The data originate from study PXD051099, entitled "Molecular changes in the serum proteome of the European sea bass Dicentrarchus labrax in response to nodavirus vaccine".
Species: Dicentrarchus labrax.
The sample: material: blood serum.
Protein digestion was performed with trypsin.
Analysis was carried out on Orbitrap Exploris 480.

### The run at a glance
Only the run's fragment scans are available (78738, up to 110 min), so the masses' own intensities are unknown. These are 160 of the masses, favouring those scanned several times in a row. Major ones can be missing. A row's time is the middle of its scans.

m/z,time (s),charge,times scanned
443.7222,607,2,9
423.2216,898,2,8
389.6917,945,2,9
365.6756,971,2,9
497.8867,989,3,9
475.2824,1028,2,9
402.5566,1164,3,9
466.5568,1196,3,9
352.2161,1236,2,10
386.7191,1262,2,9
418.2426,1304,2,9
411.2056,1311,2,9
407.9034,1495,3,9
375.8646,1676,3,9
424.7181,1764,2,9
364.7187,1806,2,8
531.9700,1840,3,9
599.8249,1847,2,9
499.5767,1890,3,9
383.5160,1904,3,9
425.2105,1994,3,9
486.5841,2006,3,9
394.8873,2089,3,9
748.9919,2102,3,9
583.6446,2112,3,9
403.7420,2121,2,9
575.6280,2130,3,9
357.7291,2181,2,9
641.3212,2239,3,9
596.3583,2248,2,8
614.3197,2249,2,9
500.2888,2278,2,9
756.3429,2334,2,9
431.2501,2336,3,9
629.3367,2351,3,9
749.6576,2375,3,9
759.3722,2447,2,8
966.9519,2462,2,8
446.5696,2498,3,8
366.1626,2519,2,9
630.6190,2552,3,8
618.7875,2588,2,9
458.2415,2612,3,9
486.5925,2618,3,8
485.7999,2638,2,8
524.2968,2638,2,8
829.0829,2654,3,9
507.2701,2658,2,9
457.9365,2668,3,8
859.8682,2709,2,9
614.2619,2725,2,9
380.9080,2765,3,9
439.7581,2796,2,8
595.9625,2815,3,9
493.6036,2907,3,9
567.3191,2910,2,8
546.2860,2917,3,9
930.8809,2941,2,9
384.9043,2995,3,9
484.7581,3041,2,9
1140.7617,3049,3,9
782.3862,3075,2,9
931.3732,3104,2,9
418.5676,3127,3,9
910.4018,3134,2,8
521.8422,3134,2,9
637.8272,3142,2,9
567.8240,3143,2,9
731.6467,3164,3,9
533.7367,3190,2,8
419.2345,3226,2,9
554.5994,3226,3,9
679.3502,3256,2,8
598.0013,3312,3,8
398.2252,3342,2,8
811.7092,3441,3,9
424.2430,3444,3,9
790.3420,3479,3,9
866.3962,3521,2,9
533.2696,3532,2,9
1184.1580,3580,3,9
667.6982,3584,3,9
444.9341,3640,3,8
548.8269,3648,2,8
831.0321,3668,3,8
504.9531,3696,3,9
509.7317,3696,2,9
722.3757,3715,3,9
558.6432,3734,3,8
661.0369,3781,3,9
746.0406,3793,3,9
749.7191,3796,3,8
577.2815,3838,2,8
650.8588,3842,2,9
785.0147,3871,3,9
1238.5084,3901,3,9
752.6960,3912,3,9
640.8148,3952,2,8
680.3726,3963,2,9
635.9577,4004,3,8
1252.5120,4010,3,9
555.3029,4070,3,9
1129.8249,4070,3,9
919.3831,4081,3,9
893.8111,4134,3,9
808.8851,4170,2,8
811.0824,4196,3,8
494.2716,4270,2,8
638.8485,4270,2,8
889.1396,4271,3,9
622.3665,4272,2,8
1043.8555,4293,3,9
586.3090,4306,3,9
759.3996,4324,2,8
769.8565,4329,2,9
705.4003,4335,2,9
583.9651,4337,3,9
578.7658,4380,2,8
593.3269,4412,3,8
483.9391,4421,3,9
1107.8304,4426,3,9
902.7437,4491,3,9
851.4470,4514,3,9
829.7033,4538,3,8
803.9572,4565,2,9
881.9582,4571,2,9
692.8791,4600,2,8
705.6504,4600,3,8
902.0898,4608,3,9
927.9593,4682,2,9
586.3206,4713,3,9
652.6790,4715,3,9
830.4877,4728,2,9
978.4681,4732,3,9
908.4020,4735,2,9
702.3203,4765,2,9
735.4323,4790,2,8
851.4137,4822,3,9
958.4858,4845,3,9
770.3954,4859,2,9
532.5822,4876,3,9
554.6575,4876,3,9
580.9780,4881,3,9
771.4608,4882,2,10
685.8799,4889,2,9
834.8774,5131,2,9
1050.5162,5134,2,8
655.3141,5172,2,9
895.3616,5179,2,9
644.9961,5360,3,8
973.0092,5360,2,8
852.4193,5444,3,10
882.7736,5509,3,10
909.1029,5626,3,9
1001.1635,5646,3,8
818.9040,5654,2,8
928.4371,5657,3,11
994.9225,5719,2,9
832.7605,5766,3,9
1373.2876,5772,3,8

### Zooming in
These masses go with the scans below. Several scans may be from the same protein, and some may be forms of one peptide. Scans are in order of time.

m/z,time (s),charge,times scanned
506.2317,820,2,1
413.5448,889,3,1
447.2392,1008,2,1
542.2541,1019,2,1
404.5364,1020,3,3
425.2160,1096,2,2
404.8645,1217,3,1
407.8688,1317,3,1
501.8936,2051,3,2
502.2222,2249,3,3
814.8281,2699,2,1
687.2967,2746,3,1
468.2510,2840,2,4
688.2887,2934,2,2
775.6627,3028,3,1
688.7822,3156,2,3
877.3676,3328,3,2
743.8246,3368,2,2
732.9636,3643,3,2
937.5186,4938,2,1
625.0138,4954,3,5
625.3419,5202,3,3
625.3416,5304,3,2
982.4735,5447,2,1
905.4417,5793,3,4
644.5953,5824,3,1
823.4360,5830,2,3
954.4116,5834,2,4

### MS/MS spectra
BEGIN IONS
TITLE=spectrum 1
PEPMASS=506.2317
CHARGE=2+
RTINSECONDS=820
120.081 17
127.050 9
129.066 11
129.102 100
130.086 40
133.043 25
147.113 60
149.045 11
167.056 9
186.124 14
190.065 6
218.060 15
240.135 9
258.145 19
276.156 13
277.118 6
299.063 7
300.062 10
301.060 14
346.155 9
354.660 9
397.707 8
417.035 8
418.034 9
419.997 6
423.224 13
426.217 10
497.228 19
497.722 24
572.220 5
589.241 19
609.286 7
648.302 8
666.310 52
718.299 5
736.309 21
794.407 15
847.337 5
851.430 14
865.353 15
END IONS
What each peak is:
y1	147.113
y2	276.156
y3	423.224
y5	609.286
y6	666.310
y7	794.407
y7++	397.707
y8	851.430
y8++	426.217
b2	218.060
b3	346.155
b6	589.241
b7	736.309
b8	865.353
y1-H2O	129.102
y1-NH3	130.086
y2-H2O	258.145
y6-H2O	648.302
b7-H2O	718.299
b8-H2O	847.337
a1	133.043
a2	190.065
parent-H2O++	497.228
parent-NH3++	497.722
internal GK	186.124
internal EF	277.118
imm F	120.081
Putative peptide: C[+57.0215]GKGGEFEK (prob. 99%)
From: MACPF domain-containing protein (A0A8C4EN75)

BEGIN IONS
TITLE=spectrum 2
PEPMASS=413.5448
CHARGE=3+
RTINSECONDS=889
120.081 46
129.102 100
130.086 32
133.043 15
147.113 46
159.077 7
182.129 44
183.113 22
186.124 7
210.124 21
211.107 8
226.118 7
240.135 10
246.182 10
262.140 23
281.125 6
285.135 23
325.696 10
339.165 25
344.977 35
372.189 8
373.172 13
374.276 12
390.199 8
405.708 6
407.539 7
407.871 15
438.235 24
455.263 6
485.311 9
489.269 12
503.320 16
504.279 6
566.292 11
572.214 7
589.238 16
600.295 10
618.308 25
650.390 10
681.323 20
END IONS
Relative to scan 1, the neutral mass is about 227.16 Da heavier. Recurring here: that scan's b6 and y1. Moved by the same mass: scan 1's y2 to 503.320 (y4 here), y3 to 650.390 (y5 here).
What each peak is:
y1	147.113
y2	246.182
y3	374.276
y4	503.320
y5	650.390
y5++	325.696
b6	589.238
y1-H2O	129.102
y1-NH3	130.086
y4-H2O	485.311
y8-H2O++	438.235
b6-NH3	572.214
a1	133.043
parent-H2O+++	407.539
parent-NH3+++	407.871
internal KGGE	372.189
internal FEKV	504.279
imm F	120.081
Putative peptide: C[+57.0215]GKGGEFEKVK (prob. 99%)
From: MACPF domain-containing protein (A0A8C4EN75)

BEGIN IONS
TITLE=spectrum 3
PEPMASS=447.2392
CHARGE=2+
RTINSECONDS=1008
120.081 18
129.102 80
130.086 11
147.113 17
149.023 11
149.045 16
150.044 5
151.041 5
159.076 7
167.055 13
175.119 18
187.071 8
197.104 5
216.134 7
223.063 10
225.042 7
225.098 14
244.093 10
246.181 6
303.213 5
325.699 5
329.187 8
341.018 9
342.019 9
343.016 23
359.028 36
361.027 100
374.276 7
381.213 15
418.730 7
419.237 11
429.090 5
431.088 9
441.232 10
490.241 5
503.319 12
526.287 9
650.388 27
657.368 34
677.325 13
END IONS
Relative to scan 2, the neutral mass is about 345.15 Da lighter. Recurring here: that scan's y1, y2, y3, y4, y5 and y5++. Moved by the same mass: that scan's b6 to 244.093 (b3 here).
What each peak is:
y1	147.113
y2	246.181
y3	374.276
y4	503.319
y5	650.388
y5++	325.699
y7++	418.730
b3	244.093
y1-H2O	129.102
y1-NH3	130.086
y6-H2O++	381.213
imm F	120.081
Putative peptide: GGEFEKVK (prob. 99%)
From: MACPF domain-containing protein (A0A8C4EN75)

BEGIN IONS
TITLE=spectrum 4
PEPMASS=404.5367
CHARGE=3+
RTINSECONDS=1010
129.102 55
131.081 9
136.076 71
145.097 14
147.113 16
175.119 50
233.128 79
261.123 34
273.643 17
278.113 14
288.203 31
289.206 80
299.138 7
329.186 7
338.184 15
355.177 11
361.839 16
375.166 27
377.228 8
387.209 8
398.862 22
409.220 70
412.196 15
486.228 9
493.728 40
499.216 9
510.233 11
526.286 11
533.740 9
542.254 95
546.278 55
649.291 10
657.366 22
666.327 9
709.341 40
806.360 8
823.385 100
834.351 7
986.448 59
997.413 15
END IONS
What each peak is:
y1	175.119
y2	338.184
y3	409.220
y4	546.278
y4++	273.643
y5	709.341
y5++	355.177
y6	823.385
y6++	412.196
y7	986.448
y7++	493.728
y8++	542.254
y8+++	361.839
b5	666.327
y6-NH3	806.360
y8-NH3++	533.740
parent-NH3+++	398.862
internal PY-CO	233.128
internal PY	261.123
internal YN	278.113
internal PYN	375.166
imm Y	136.076
Putative peptide: KPYNYHAYR (prob. 99%)
From: MACPF domain-containing protein (A0A8C4EN75)

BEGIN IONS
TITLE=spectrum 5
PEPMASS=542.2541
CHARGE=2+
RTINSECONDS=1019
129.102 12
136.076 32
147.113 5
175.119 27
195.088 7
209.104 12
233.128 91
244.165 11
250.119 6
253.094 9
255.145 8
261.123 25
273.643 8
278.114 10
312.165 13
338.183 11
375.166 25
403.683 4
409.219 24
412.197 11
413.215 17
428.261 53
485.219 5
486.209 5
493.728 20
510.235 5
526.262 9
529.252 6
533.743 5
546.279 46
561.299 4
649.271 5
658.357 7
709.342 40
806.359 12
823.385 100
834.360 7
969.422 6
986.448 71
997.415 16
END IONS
Against scan 4, this peptide measures about 128.09 Da lighter. Recurring here: that scan's y3, y4, y4++, y5, y6, y6++, y7 and y7++.
What each peak is:
y1	175.119
y2	338.183
y3	409.219
y4	546.279
y4++	273.643
y5	709.342
y6	823.385
y6++	412.197
y7	986.448
y7++	493.728
b2	261.123
b3	375.166
y4-NH3	529.252
y6-NH3	806.359
y6-NH3++	403.683
y7-NH3	969.422
y7-NH3++	485.219
a2	233.128
parent-NH3++	533.743
internal HA	209.104
internal YN-CO	250.119
internal YN	278.114
internal NYHA	486.209
imm Y	136.076
Putative peptide: PYNYHAYR (prob. 99%)
From: MACPF domain-containing protein (A0A8C4EN75)

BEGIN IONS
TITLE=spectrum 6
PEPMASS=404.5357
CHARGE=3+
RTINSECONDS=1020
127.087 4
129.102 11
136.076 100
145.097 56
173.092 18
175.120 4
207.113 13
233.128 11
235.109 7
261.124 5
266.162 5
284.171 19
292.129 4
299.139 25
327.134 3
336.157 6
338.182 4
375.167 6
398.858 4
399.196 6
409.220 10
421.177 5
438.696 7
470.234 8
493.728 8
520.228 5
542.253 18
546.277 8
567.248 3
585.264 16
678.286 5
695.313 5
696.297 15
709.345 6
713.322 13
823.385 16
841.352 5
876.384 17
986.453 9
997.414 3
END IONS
The same precursor as scan 4 and at about the same time. Shared peaks include scan 4's y2, y3, y4, y5, y6, y7, y7++ and y8++.
What each peak is:
y1	175.120
y2	338.182
y3	409.220
y4	546.277
y5	709.345
y6	823.385
y7	986.453
y7++	493.728
y8++	542.253
parent-NH3+++	398.858
internal PYN	375.167
imm Y	136.076
Putative peptide: KPYNYHAYR (prob. 99%)
From: MACPF domain-containing protein (A0A8C4EN75)
Probable co-eluting peptide: TAYYQDADHK (3+), giving b2 173.092, y2 284.171, b3 336.157, y3 399.196, y4 470.234, y5 585.264, y6 713.322, y7 876.384

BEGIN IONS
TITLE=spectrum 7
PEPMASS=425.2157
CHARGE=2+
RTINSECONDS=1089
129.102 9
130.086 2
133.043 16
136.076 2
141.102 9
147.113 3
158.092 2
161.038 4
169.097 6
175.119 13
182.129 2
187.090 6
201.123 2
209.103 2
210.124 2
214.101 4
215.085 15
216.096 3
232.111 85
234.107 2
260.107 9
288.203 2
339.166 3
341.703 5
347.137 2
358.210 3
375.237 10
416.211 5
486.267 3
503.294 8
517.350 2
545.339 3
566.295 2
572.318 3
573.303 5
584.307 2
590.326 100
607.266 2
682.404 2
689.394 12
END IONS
What each peak is:
y1	175.119
y2	288.203
y3	375.237
y4	503.294
y5	590.326
y6	689.394
b2	260.107
b3	347.137
y1-NH3	158.092
y3-NH3	358.210
y4-NH3	486.267
y5-H2O	572.318
y5-NH3	573.303
a1	133.043
a2	232.111
parent-H2O++	416.211
internal SL	201.123
Putative peptide: C[+57.0215]VSQSLR (prob. 99%)
From: MACPF domain-containing protein (A0A8C4EN75)

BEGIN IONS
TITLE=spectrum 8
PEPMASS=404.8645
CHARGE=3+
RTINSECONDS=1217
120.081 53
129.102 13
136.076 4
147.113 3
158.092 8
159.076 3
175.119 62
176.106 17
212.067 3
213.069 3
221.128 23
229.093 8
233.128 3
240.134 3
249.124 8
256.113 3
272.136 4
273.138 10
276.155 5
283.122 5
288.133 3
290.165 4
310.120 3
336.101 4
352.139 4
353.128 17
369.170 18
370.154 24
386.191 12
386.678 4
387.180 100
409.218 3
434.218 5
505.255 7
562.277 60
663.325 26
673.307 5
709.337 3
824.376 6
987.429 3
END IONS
Against scan 4, this peptide measures about 0.98 Da heavier. The peaks in common include that scan's y1, y3 and y5. Moved by the same mass: scan 4's y6 to 824.376, y7 to 987.429.
What each peak is:
y1	175.119
y3	409.218
y5	709.337
y6	824.376
y7	987.429
y1-NH3	158.092
imm Y	136.076
Putative peptide: KPYN[+0.9840]YHAYR (prob. 99%)
From: MACPF domain-containing protein (A0A8C4EN75)

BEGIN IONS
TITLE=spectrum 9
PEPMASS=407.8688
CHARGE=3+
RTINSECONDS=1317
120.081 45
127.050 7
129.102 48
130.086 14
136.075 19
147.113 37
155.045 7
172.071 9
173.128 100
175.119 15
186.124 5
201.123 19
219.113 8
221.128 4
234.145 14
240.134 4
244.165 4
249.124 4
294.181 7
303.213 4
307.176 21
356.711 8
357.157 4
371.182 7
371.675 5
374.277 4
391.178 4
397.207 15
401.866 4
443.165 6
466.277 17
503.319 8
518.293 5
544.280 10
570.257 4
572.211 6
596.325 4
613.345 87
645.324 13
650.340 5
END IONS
Against scan 2, the neutral mass is about 17.03 Da lighter. Recurring here: that scan's y1, y3 and y4. Shifted by that mass: that scan's b6 to 572.211.
What each peak is:
y1	147.113
y3	374.277
y4	503.319
b5	443.165
b6	572.211
y1-H2O	129.102
y1-NH3	130.086
parent-H2O+++	401.866
imm F	120.081
Putative peptide: C[+39.9949]GKGGEFEKVK (prob. 60%)
From: MACPF domain-containing protein (A0A8C4EN75), if the peptide is right

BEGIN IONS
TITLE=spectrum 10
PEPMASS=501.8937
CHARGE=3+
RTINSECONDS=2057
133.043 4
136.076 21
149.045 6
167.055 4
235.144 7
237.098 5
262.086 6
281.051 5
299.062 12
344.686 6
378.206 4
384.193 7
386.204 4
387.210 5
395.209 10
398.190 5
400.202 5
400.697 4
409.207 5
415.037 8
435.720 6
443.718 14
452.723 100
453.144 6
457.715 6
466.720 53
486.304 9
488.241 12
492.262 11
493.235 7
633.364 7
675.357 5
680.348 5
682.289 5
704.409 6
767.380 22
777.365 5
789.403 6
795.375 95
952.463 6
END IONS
What each peak is:
y5	675.357
y6	789.403
y7	952.463
b3	453.144
a1	133.043
a2	262.086
imm Y	136.076
Putative peptide: C[+57.0215]EYVYNGEWRK (prob. 90%)
From: MACPF domain-containing protein (A0A8C4EN75)

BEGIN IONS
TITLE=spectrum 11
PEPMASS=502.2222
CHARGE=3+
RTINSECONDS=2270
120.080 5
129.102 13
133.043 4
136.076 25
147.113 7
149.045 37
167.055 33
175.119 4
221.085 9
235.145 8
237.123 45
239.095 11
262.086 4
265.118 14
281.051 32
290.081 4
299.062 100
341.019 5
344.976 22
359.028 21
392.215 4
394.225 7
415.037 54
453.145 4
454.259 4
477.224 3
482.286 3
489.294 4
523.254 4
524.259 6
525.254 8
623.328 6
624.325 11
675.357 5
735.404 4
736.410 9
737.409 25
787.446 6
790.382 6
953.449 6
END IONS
Relative to scan 10, the neutral mass is about 0.99 Da heavier. Recurring here: scan 10's b3 and y5. Shifted by that mass: that scan's y6 to 790.382, y7 to 953.449.
What each peak is:
y1	147.113
y3	489.294
y5	675.357
y6	790.382
y7	953.449
y7++	477.224
b2	290.081
b3	453.145
y1-H2O	129.102
a1	133.043
a2	262.086
imm Y	136.076
Putative peptide: C[+57.0215]EYVYN[+0.9840]GEWRK (prob. 90%)
From: MACPF domain-containing protein (A0A8C4EN75)

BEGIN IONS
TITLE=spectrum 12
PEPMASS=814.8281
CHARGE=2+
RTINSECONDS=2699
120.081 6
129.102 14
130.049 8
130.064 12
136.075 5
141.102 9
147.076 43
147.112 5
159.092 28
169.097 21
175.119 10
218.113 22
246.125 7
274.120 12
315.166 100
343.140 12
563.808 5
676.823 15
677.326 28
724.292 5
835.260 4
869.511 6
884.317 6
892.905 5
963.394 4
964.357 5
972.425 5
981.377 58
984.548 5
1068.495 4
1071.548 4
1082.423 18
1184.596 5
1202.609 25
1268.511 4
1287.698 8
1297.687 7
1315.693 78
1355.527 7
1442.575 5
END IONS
What each peak is:
y1	147.112
y6	724.292
y7	884.317
y8	981.377
y9	1082.423
y10	1268.511
y11	1355.527
y12	1442.575
b2	274.120
y1-H2O	129.102
y8-NH3	964.357
b3-H2O	343.140
a2	246.125
imm W	159.092
Putative peptide: WSSWTPC[+57.0215]NSC[+57.0215]TDK (prob. 99%)
From: MACPF domain-containing protein (A0A8C4EN75)

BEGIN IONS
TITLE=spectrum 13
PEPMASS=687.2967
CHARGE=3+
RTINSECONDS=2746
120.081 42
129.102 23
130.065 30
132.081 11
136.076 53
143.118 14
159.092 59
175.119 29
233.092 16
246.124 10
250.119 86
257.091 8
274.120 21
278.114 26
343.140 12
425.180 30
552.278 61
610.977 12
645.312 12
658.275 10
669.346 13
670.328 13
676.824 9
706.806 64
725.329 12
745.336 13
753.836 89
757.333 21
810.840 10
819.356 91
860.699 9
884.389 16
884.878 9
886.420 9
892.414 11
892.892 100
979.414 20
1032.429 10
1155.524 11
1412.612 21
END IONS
Relative to scan 12, this peptide measures about 431.23 Da heavier. The peaks in common include scan 12's b2. Shifted by that mass: scan 12's y6 to 1155.524 (y9 here), y8 to 1412.612 (y11 here).
What each peak is:
y1	175.119
y9	1155.524
y10++	658.275
y11	1412.612
y11++	706.806
y12++	757.333
b2	274.120
b6	745.336
y14-H2O++	884.878
b3-H2O	343.140
a2	246.124
imm F	120.081
imm W	159.092
Putative peptide: WSSWTPC[+57.0215]NSC[+57.0215]TDKQFR (prob. 90%)
From: MACPF domain-containing protein (A0A8C4EN75)

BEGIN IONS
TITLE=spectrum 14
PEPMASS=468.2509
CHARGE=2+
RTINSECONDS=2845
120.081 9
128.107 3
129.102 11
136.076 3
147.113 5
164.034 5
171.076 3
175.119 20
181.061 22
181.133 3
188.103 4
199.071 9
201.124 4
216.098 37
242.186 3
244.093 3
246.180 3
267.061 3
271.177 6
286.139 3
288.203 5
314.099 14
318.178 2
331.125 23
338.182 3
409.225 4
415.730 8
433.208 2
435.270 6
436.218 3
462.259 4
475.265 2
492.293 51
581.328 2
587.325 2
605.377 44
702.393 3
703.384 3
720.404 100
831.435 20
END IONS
What each peak is:
y1	175.119
y2	288.203
y3	435.270
y4	492.293
y5	605.377
y6	720.404
b2	216.098
b3	331.125
y2-NH3	271.177
y4-NH3	475.265
y6-H2O	702.393
y6-NH3	703.384
y7-NH3	831.435
y7-H2O++	415.730
b2-NH3	199.071
b3-NH3	314.099
a2	188.103
internal QD	244.093
internal DLG	286.139
internal DLGF	433.208
imm F	120.081
Putative peptide: SQDLGFIR (prob. 99%)
From: MACPF domain-containing protein (A0A8C4EN75)

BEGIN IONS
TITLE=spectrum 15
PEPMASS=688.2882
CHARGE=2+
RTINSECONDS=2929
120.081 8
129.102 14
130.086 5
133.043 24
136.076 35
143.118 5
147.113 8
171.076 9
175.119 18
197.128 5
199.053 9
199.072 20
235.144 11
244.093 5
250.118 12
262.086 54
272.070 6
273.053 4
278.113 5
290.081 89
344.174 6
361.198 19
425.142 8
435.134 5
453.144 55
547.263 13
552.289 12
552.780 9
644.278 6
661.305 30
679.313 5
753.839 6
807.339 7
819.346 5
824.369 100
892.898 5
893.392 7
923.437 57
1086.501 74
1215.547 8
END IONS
Relative to scan 10, this peptide measures about 128.10 Da lighter. Recurring here: that scan's b3. Moved by the same mass: scan 10's y5 to 547.263 (y4 here), y6 to 661.305 (y5 here), y7 to 824.369 (y6 here).
What each peak is:
y1	175.119
y2	361.198
y4	547.263
y5	661.305
y6	824.369
y7	923.437
y8	1086.501
y9	1215.547
b2	290.081
b3	453.144
y2-NH3	344.174
y5-NH3	644.278
y6-NH3	807.339
b2-H2O	272.070
b3-H2O	435.134
a1	133.043
a2	262.086
internal YN-CO	250.118
internal YN	278.113
imm Y	136.076
Putative peptide: C[+57.0215]EYVYNGEWR (prob. 99%)
From: MACPF domain-containing protein (A0A8C4EN75)

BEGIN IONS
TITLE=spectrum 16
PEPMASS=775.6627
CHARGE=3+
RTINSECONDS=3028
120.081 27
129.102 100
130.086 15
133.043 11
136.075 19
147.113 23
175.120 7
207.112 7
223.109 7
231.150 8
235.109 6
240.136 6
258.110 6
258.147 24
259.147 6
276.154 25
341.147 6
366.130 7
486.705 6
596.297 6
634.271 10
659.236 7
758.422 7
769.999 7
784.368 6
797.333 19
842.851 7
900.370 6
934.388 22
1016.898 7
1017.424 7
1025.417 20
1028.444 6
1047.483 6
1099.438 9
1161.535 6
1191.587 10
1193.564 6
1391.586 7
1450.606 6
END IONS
What each peak is:
y1	147.113
y2	276.154
y5	634.271
y6	797.333
y7	934.388
y8	1047.483
y9	1161.535
y11	1450.606
y13++	842.851
y14++	900.370
b11	1391.586
b16++	1025.417
y1-H2O	129.102
y1-NH3	130.086
y2-H2O	258.147
b2-NH3	259.147
b8-H2O	1017.424
b16-NH3++	1016.898
parent-NH3+++	769.999
internal FS-CO	207.112
internal FS	235.109
internal SYD	366.130
imm F	120.081
imm C(cam)	133.043
imm Y	136.075
Putative peptide: KFSYDSFC[+57.0215]ENLHYNEDEK (prob. 99%)
From: MACPF domain-containing protein (A0A8C4EN75)

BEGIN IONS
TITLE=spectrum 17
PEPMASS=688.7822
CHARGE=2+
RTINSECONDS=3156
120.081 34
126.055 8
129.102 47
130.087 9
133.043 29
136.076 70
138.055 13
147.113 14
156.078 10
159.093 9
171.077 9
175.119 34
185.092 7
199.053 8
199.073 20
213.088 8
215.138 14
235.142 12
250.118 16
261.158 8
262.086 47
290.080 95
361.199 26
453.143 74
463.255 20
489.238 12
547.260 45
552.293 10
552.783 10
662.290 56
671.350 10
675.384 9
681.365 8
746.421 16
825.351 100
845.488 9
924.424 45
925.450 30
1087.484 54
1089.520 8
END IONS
Against scan 15, the neutral mass is about 0.99 Da heavier. Shared peaks include scan 15's b2, b3, y1, y2 and y4. Shifted by that mass: scan 15's y5 to 662.290, y6 to 825.351, y7 to 924.424, y8 to 1087.484.
What each peak is:
y1	175.119
y2	361.199
y4	547.260
y5	662.290
y6	825.351
y7	924.424
y8	1087.484
b2	290.080
b3	453.143
a1	133.043
a2	262.086
imm Y	136.076
imm W	159.093
Putative peptide: C[+57.0215]EYVYN[+0.9840]GEWR (prob. 99%)
From: MACPF domain-containing protein (A0A8C4EN75)

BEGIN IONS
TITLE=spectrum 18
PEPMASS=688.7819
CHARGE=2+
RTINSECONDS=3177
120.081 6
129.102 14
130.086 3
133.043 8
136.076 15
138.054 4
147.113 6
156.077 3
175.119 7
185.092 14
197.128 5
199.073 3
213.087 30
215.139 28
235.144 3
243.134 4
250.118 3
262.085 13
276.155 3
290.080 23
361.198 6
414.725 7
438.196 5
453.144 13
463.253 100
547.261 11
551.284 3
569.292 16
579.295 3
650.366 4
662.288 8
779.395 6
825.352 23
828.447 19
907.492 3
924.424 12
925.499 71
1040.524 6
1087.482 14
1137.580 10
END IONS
Same precursor as scan 17 and at about the same time. Recurring here: that scan's b3, y1, y2, y4, y5, y6, y7 and y8.
What each peak is:
y1	175.119
y2	361.198
y4	547.261
y5	662.288
y6	825.352
y7	924.424
y8	1087.482
b2	290.080
b3	453.144
a1	133.043
a2	262.085
imm Y	136.076
Putative peptide: C[+57.0215]EYVYN[+0.9840]GEWR (prob. 99%)
From: MACPF domain-containing protein (A0A8C4EN75)

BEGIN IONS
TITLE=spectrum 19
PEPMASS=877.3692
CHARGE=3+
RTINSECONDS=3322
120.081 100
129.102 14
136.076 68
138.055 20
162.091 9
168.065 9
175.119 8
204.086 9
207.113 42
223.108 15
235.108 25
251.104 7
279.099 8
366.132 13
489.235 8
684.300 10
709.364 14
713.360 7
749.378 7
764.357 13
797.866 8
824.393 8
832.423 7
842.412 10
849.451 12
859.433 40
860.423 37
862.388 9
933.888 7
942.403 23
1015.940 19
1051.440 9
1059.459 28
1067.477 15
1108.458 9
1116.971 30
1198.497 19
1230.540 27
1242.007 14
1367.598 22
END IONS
What each peak is:
y1	175.119
y5	709.364
y6	824.393
y8	1067.477
y9	1230.540
y10	1367.598
y10++	684.300
y12++	797.866
y13++	862.388
y14++	942.403
y15++	1015.940
y16++	1059.459
y17++	1116.971
y18++	1198.497
y19++	1242.007
b2	235.108
y14-NH3++	933.888
y17-NH3++	1108.458
a2	207.113
internal SY-CO	223.108
internal SY	251.104
internal YD	279.099
internal SYD	366.132
imm F	120.081
imm Y	136.076
Putative peptide: FSYDSFC[+57.0215]ENLHYNEDEKNYR (prob. 99%)
From: MACPF domain-containing protein (A0A8C4EN75)

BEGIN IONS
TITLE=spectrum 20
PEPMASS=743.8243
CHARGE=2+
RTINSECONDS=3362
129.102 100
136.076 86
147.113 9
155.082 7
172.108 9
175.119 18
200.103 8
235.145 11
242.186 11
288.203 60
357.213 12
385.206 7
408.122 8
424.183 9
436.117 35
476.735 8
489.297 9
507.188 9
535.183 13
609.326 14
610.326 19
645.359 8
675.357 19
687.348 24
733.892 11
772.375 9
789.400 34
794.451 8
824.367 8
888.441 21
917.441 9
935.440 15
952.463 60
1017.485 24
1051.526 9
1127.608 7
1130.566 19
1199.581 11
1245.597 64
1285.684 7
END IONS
Compared with scan 10, the neutral mass is about 17.03 Da lighter. Recurring here: scan 10's y5, y6 and y7. Shifted by that mass: scan 10's b3 to 436.117.
What each peak is:
y1	147.113
y3	489.297
y5	675.357
y6	789.400
y7	952.463
y7++	476.735
y8	1051.526
b3	436.117
b4	535.183
y1-H2O	129.102
y6-NH3	772.375
y7-NH3	935.440
a3	408.122
a4	507.188
imm Y	136.076
Putative peptide: C[+39.9949]EYVYNGEWRK (prob. 70%)
From: MACPF domain-containing protein (A0A8C4EN75), if the peptide is right

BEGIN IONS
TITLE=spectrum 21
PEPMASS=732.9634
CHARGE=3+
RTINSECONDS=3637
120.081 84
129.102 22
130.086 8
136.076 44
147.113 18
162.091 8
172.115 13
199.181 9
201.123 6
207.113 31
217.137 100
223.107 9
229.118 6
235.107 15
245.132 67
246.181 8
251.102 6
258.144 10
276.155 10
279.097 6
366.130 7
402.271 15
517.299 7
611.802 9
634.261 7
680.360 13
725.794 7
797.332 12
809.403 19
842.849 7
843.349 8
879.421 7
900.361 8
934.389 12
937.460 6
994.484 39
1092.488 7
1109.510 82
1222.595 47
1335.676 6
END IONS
Against scan 16, the neutral mass is about 128.10 Da lighter. Shared peaks include that scan's y1, y2, y5, y6, y7, y13++ and y14++.
What each peak is:
y1	147.113
y2	276.155
y5	634.261
y6	797.332
y7	934.389
y11++	725.794
y13++	842.849
y14++	900.361
b2	235.107
y1-H2O	129.102
y1-NH3	130.086
y2-H2O	258.144
a2	207.113
internal SYD	366.130
imm F	120.081
imm Y	136.076
y13++ 13C	843.349
Putative peptide: FSYDSFC[+57.0215]ENLHYNEDEK (prob. 99%)
From: MACPF domain-containing protein (A0A8C4EN75)
Probable co-eluting peptide: MLIDGQEYDGVVK (2+), giving b2 245.132, y2 246.181, y4 402.271, y5 517.299, y6 680.360, y7 809.403, y8 937.460, y9 994.484, y10 1109.510, y11 1222.595, y12 1335.676

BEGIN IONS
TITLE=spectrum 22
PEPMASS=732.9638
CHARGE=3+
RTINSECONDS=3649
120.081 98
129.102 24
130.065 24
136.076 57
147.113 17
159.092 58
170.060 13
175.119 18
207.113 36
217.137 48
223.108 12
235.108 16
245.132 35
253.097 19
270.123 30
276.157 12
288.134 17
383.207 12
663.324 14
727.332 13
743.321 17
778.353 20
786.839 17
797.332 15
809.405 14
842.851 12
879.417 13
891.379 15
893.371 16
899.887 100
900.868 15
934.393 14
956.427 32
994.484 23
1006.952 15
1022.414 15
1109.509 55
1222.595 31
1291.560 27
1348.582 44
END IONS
The same precursor as scan 21 and at about the same time. Recurring here: scan 21's b2, y1, y2, y6, y7 and y13++.
What each peak is:
y1	147.113
y2	276.157
y6	797.332
y7	934.393
y13++	842.851
b2	235.108
y1-H2O	129.102
a2	207.113
imm F	120.081
imm Y	136.076
Putative peptide: FSYDSFC[+57.0215]ENLHYNEDEK (prob. 90%)
From: MACPF domain-containing protein (A0A8C4EN75)
Probable co-eluting peptide: MLIDGQEYDGVVK (2+), giving b2 245.132, y7 809.405, y9 994.484, y10 1109.509, y11 1222.595

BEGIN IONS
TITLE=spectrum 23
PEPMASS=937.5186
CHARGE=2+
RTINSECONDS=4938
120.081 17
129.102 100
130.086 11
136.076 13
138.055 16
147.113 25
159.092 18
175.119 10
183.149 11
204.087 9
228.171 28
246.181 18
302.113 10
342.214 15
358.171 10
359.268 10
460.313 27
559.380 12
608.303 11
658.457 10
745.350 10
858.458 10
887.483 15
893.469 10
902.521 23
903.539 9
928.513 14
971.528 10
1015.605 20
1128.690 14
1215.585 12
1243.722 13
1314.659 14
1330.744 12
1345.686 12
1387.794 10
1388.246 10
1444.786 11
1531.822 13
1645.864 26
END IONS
What each peak is:
y1	147.113
y2	246.181
y3	359.268
y4	460.313
y5	559.380
y6	658.457
y8	902.521
y9	1015.605
y10	1128.690
y11	1243.722
y12	1330.744
y13	1444.786
y14	1531.822
y15	1645.864
y16++	887.483
b2	228.171
b3	342.214
b7	745.350
b9	971.528
b11	1215.585
b11++	608.303
b12	1314.659
y1-H2O	129.102
y1-NH3	130.086
parent-NH3++	928.513
Putative peptide: VKNSNSDLIEDVVTLVK selected as M+1 (prob. 99%)
From: MACPF domain-containing protein (A0A8C4EN75)

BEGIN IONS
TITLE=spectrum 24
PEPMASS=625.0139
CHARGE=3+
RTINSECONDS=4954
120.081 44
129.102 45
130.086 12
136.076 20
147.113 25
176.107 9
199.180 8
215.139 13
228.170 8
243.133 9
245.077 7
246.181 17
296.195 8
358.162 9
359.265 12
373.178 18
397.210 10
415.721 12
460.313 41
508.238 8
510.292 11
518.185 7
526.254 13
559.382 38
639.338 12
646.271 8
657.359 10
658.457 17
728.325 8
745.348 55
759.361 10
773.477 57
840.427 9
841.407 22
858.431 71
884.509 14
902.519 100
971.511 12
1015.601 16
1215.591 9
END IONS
What each peak is:
y1	147.113
y2	246.181
y3	359.265
y4	460.313
y5	559.382
y7	773.477
y8	902.519
y9	1015.601
b2	228.170
b7	745.348
b7++	373.178
b8	858.431
b9	971.511
b11	1215.591
y1-H2O	129.102
y1-NH3	130.086
y8-H2O	884.509
y12-NH3++	657.359
b7-NH3	728.325
b8-H2O	840.427
b8-NH3	841.407
internal TL	215.139
internal IE	243.133
internal ED	245.077
internal IED	358.162
Putative peptide: VKNSNSDLIEDVVTLVK (prob. 99%)
From: MACPF domain-containing protein (A0A8C4EN75)

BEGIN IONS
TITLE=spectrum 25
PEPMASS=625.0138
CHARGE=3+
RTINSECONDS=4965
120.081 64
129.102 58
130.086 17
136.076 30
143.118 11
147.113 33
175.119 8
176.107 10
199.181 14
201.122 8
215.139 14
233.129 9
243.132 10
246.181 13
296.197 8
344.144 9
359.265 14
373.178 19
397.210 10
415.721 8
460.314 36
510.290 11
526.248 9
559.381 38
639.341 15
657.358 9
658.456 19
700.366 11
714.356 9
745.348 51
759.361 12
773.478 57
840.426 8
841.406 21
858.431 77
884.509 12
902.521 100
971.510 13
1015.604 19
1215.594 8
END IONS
Same precursor as scan 24 and at about the same time. Recurring here: that scan's y1, y2, y3, y4, y5, y7, y8 and y9.
What each peak is:
y1	147.113
y2	246.181
y3	359.265
y4	460.314
y5	559.381
y6	658.456
y7	773.478
y8	902.521
y9	1015.604
b7	745.348
b7++	373.178
b8	858.431
b9	971.510
b11	1215.594
y1-H2O	129.102
y1-NH3	130.086
y8-H2O	884.509
y12-NH3++	657.358
b8-H2O	840.426
b8-NH3	841.406
internal VT	201.122
internal TL	215.139
internal IE	243.132
internal EDV	344.144
Putative peptide: VKNSNSDLIEDVVTLVK (prob. 99%)
From: MACPF domain-containing protein (A0A8C4EN75)

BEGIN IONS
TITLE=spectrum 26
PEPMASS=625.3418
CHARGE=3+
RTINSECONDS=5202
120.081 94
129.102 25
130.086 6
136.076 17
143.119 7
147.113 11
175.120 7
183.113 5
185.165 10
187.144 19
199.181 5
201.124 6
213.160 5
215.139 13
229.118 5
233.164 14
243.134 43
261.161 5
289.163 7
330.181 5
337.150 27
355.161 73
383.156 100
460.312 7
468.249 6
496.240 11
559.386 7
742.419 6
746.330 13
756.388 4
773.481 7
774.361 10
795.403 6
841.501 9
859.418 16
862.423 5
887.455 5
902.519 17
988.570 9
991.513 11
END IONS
What each peak is:
y1	147.113
y4	460.312
y5	559.386
y7	773.481
y8	902.519
b7	746.330
b8	859.418
y1-H2O	129.102
y1-NH3	130.086
Putative peptide: VKN[+0.9840]SNSDLIEDVVTLVK (prob. 45%); or VKNSN[+0.9840]SDLIEDVVTLVK (prob. 40%)
Same sequence; the site is what is uncertain.
From: MACPF domain-containing protein (A0A8C4EN75)

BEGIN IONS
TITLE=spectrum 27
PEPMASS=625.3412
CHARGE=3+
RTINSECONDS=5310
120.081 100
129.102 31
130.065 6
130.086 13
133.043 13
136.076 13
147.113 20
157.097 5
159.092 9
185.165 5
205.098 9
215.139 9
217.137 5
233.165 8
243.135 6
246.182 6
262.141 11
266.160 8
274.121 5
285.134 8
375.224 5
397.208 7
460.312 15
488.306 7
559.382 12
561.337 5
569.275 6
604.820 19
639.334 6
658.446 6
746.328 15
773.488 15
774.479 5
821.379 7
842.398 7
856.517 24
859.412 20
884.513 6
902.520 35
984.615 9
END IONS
What each peak is:
y1	147.113
y2	246.182
y4	460.312
y5	559.382
y6	658.446
y7	773.488
y8	902.520
b7	746.328
b8	859.412
y1-H2O	129.102
y1-NH3	130.086
y8-H2O	884.513
b8-NH3	842.398
Putative peptide: VKN[+0.9840]SNSDLIEDVVTLVK (prob. 50%); or VKNSN[+0.9840]SDLIEDVVTLVK (prob. 45%)
Same sequence; the site is what is uncertain.
From: MACPF domain-containing protein (A0A8C4EN75)

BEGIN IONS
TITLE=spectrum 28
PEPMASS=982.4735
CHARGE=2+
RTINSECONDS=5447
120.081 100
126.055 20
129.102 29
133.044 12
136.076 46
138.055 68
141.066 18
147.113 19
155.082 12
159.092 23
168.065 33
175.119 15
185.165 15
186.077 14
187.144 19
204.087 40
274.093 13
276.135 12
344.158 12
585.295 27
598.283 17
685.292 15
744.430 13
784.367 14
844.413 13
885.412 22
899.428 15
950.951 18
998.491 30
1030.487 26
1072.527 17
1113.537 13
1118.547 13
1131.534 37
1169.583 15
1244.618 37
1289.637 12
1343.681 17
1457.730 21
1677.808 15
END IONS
What each peak is:
y5	598.283
y7	844.413
y9	1030.487
y10	1131.534
y11	1244.618
y12	1343.681
y13	1457.730
y15	1677.808
b4	344.158
b2-H2O	141.066
imm F	120.081
imm Y	136.076
Putative peptide: GTQGYNVLTGEFVDHVLD (prob. 99%)
From: MACPF domain-containing protein (A0A8C4EN75)

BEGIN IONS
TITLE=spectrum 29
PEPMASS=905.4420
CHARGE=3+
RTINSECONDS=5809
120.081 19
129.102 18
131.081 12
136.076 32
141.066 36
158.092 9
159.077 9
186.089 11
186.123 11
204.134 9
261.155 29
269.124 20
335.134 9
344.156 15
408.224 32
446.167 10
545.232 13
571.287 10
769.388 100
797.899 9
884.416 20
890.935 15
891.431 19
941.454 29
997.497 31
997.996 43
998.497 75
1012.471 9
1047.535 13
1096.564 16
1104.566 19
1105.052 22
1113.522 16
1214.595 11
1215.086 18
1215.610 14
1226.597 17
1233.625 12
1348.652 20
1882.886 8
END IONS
What each peak is:
y2	204.134
y3	261.155
y3++	131.081
y4	408.224
y5	571.287
y7	769.388
y8	884.416
y9	997.497
y10	1096.564
y11	1233.625
y12	1348.652
y14++	797.899
y16++	890.935
y17++	941.454
y18++	997.996
y19++	1047.535
y22++	1214.595
b2	159.077
b4	344.156
y1-H2O	129.102
y2-H2O	186.123
y11-H2O	1215.610
b2-H2O	141.066
b3-H2O	269.124
internal QG-CO	158.092
internal QG	186.089
internal GYN	335.134
imm F	120.081
imm Y	136.076
y16++ 13C	891.431
y18++ 13C	998.497
y22++ 13C	1215.086
Putative peptide: GTQGYNVLTGEFVDHVLDPTYFGGK (prob. 99%)
From: MACPF domain-containing protein (A0A8C4EN75)

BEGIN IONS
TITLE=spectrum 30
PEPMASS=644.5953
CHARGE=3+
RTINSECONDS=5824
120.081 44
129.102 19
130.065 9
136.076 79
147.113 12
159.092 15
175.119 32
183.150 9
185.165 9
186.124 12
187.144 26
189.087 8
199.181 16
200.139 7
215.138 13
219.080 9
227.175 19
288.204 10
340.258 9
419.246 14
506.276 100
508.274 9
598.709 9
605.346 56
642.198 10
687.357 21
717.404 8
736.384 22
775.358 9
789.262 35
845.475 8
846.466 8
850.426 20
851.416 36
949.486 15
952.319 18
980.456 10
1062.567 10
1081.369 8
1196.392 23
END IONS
What each peak is:
y1	175.119
y2	288.204
y3	419.246
y4	506.276
y5	605.346
y6	736.384
y7	851.416
y8	980.456
b6	642.198
b7	789.262
b8	952.319
b9	1081.369
b10	1196.392
a2	189.087
internal SM	219.080
imm F	120.081
imm Y	136.076
Putative peptide: SEGSQEFYEDMVSMLR + an aluminium ion in place of three protons (+23.958 Da) (site open) (prob. 90%)
From: MACPF domain-containing protein (A0A8C4EN75)

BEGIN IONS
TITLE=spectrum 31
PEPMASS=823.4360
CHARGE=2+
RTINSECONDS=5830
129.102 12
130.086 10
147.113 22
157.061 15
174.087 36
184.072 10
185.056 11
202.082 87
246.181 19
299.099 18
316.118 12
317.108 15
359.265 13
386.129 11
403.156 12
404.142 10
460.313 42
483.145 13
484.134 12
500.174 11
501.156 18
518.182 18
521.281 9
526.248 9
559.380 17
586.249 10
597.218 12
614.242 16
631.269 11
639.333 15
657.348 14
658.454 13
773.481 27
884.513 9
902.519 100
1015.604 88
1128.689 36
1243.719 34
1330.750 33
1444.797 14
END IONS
Against scan 25, this peptide measures about 227.16 Da lighter. Shared peaks include scan 25's y2, y3, y4, y5, y6, y7, y8 and y9. Shifted by that mass: that scan's b7 to 518.182 (b5 here), b8 to 631.269 (b6 here).
What each peak is:
y1	147.113
y2	246.181
y3	359.265
y4	460.313
y5	559.380
y6	658.454
y7	773.481
y8	902.519
y9	1015.604
y10	1128.689
y11	1243.719
y12	1330.750
y13	1444.797
b2	202.082
b4	403.156
b5	518.182
b6	631.269
y1-H2O	129.102
y1-NH3	130.086
y8-H2O	884.513
b2-H2O	184.072
b2-NH3	185.056
b3-NH3	299.099
b4-NH3	386.129
b5-H2O	500.174
b5-NH3	501.156
b6-NH3	614.242
a2	174.087
internal NSD	317.108
internal SNSD	404.142
Putative peptide: NSNSDLIEDVVTLVK (prob. 99%)
From: MACPF domain-containing protein (A0A8C4EN75)

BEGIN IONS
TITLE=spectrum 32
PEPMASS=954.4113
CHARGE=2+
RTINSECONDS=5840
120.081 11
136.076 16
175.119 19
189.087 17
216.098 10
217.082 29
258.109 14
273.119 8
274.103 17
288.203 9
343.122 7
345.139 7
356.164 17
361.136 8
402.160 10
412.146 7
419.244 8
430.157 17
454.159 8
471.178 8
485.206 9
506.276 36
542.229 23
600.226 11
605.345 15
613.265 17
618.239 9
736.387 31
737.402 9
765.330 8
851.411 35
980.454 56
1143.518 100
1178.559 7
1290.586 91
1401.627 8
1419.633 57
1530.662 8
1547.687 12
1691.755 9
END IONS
Against scan 30, the neutral mass is about 23.96 Da lighter. The peaks in common include that scan's y1, y2, y3, y4, y5, y6, y7 and y8. Shifted by that mass: that scan's b6 to 618.239.
What each peak is:
y1	175.119
y2	288.203
y3	419.244
y4	506.276
y5	605.345
y6	736.387
y7	851.411
y8	980.454
y9	1143.518
y10	1290.586
y11	1419.633
y12	1547.687
y14	1691.755
b2	217.082
b3	274.103
b4	361.136
b6	618.239
y11-H2O	1401.627
y12-NH3	1530.662
b4-H2O	343.122
b6-H2O	600.226
a2	189.087
internal SQ	216.098
internal QE	258.109
internal GSQ	273.119
internal SQE	345.139
internal EGSQ	402.160
imm F	120.081
imm Y	136.076
Putative peptide: SEGSQEFYEDMVSMLR (prob. 99%)
From: MACPF domain-containing protein (A0A8C4EN75)

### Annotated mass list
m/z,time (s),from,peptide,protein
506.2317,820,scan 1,C[+57.0215]GKGGEFEK,MACPF domain-containing protein (A0A8C4EN75)
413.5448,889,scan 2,C[+57.0215]GKGGEFEKVK,MACPF domain-containing protein (A0A8C4EN75)
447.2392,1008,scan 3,GGEFEKVK,MACPF domain-containing protein (A0A8C4EN75)
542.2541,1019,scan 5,PYNYHAYR,MACPF domain-containing protein (A0A8C4EN75)
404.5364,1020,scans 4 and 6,KPYNYHAYR,MACPF domain-containing protein (A0A8C4EN75)
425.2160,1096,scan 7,C[+57.0215]VSQSLR,MACPF domain-containing protein (A0A8C4EN75)
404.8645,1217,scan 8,KPYN[+0.9840]YHAYR,MACPF domain-containing protein (A0A8C4EN75)
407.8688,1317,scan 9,C[+39.9949]GKGGEFEKVK (uncertain),"MACPF domain-containing protein (A0A8C4EN75), if the peptide is right"
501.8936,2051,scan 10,C[+57.0215]EYVYNGEWRK,MACPF domain-containing protein (A0A8C4EN75)
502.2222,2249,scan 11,C[+57.0215]EYVYN[+0.9840]GEWRK,MACPF domain-containing protein (A0A8C4EN75)
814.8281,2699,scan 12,WSSWTPC[+57.0215]NSC[+57.0215]TDK,MACPF domain-containing protein (A0A8C4EN75)
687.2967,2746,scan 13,WSSWTPC[+57.0215]NSC[+57.0215]TDKQFR,MACPF domain-containing protein (A0A8C4EN75)
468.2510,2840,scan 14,SQDLGFIR,MACPF domain-containing protein (A0A8C4EN75)
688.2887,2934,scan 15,C[+57.0215]EYVYNGEWR,MACPF domain-containing protein (A0A8C4EN75)
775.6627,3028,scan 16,KFSYDSFC[+57.0215]ENLHYNEDEK,MACPF domain-containing protein (A0A8C4EN75)
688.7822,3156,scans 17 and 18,C[+57.0215]EYVYN[+0.9840]GEWR,MACPF domain-containing protein (A0A8C4EN75)
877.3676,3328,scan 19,FSYDSFC[+57.0215]ENLHYNEDEKNYR,MACPF domain-containing protein (A0A8C4EN75)
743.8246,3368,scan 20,C[+39.9949]EYVYNGEWRK (uncertain),"MACPF domain-containing protein (A0A8C4EN75), if the peptide is right"
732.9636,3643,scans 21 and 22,FSYDSFC[+57.0215]ENLHYNEDEK,MACPF domain-containing protein (A0A8C4EN75)
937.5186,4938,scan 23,VKNSNSDLIEDVVTLVK selected as M+1,MACPF domain-containing protein (A0A8C4EN75)
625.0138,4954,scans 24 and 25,VKNSNSDLIEDVVTLVK,MACPF domain-containing protein (A0A8C4EN75)
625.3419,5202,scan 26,VKN[+0.9840]SNSDLIEDVVTLVK (site uncertain),MACPF domain-containing protein (A0A8C4EN75)
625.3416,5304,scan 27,VKN[+0.9840]SNSDLIEDVVTLVK (site uncertain),MACPF domain-containing protein (A0A8C4EN75)
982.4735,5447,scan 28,GTQGYNVLTGEFVDHVLD,MACPF domain-containing protein (A0A8C4EN75)
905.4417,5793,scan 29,GTQGYNVLTGEFVDHVLDPTYFGGK,MACPF domain-containing protein (A0A8C4EN75)
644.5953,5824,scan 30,"SEGSQEFYEDMVSMLR plus an aluminium ion in place of three protons (+23.958 Da), site not determined",MACPF domain-containing protein (A0A8C4EN75)
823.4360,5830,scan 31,NSNSDLIEDVVTLVK,MACPF domain-containing protein (A0A8C4EN75)
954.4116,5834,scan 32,SEGSQEFYEDMVSMLR,MACPF domain-containing protein (A0A8C4EN75)

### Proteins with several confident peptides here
- Scans 1, 2, 3, 4, 5, 6, 7, 8, 10, 11, 12, 13, 14, 15, 16, 17, 18, 19, 21, 22, 23, 24, 25, 26, 27, 28, 29, 30, 31 and 32: 19 peptides of MACPF domain-containing protein (A0A8C4EN75). These scans cover residues 6-21, 71-77, 115-179, 186-201, 241-248 and 358-383 of its 544 residues. Scans 9 and 20 may belong here too.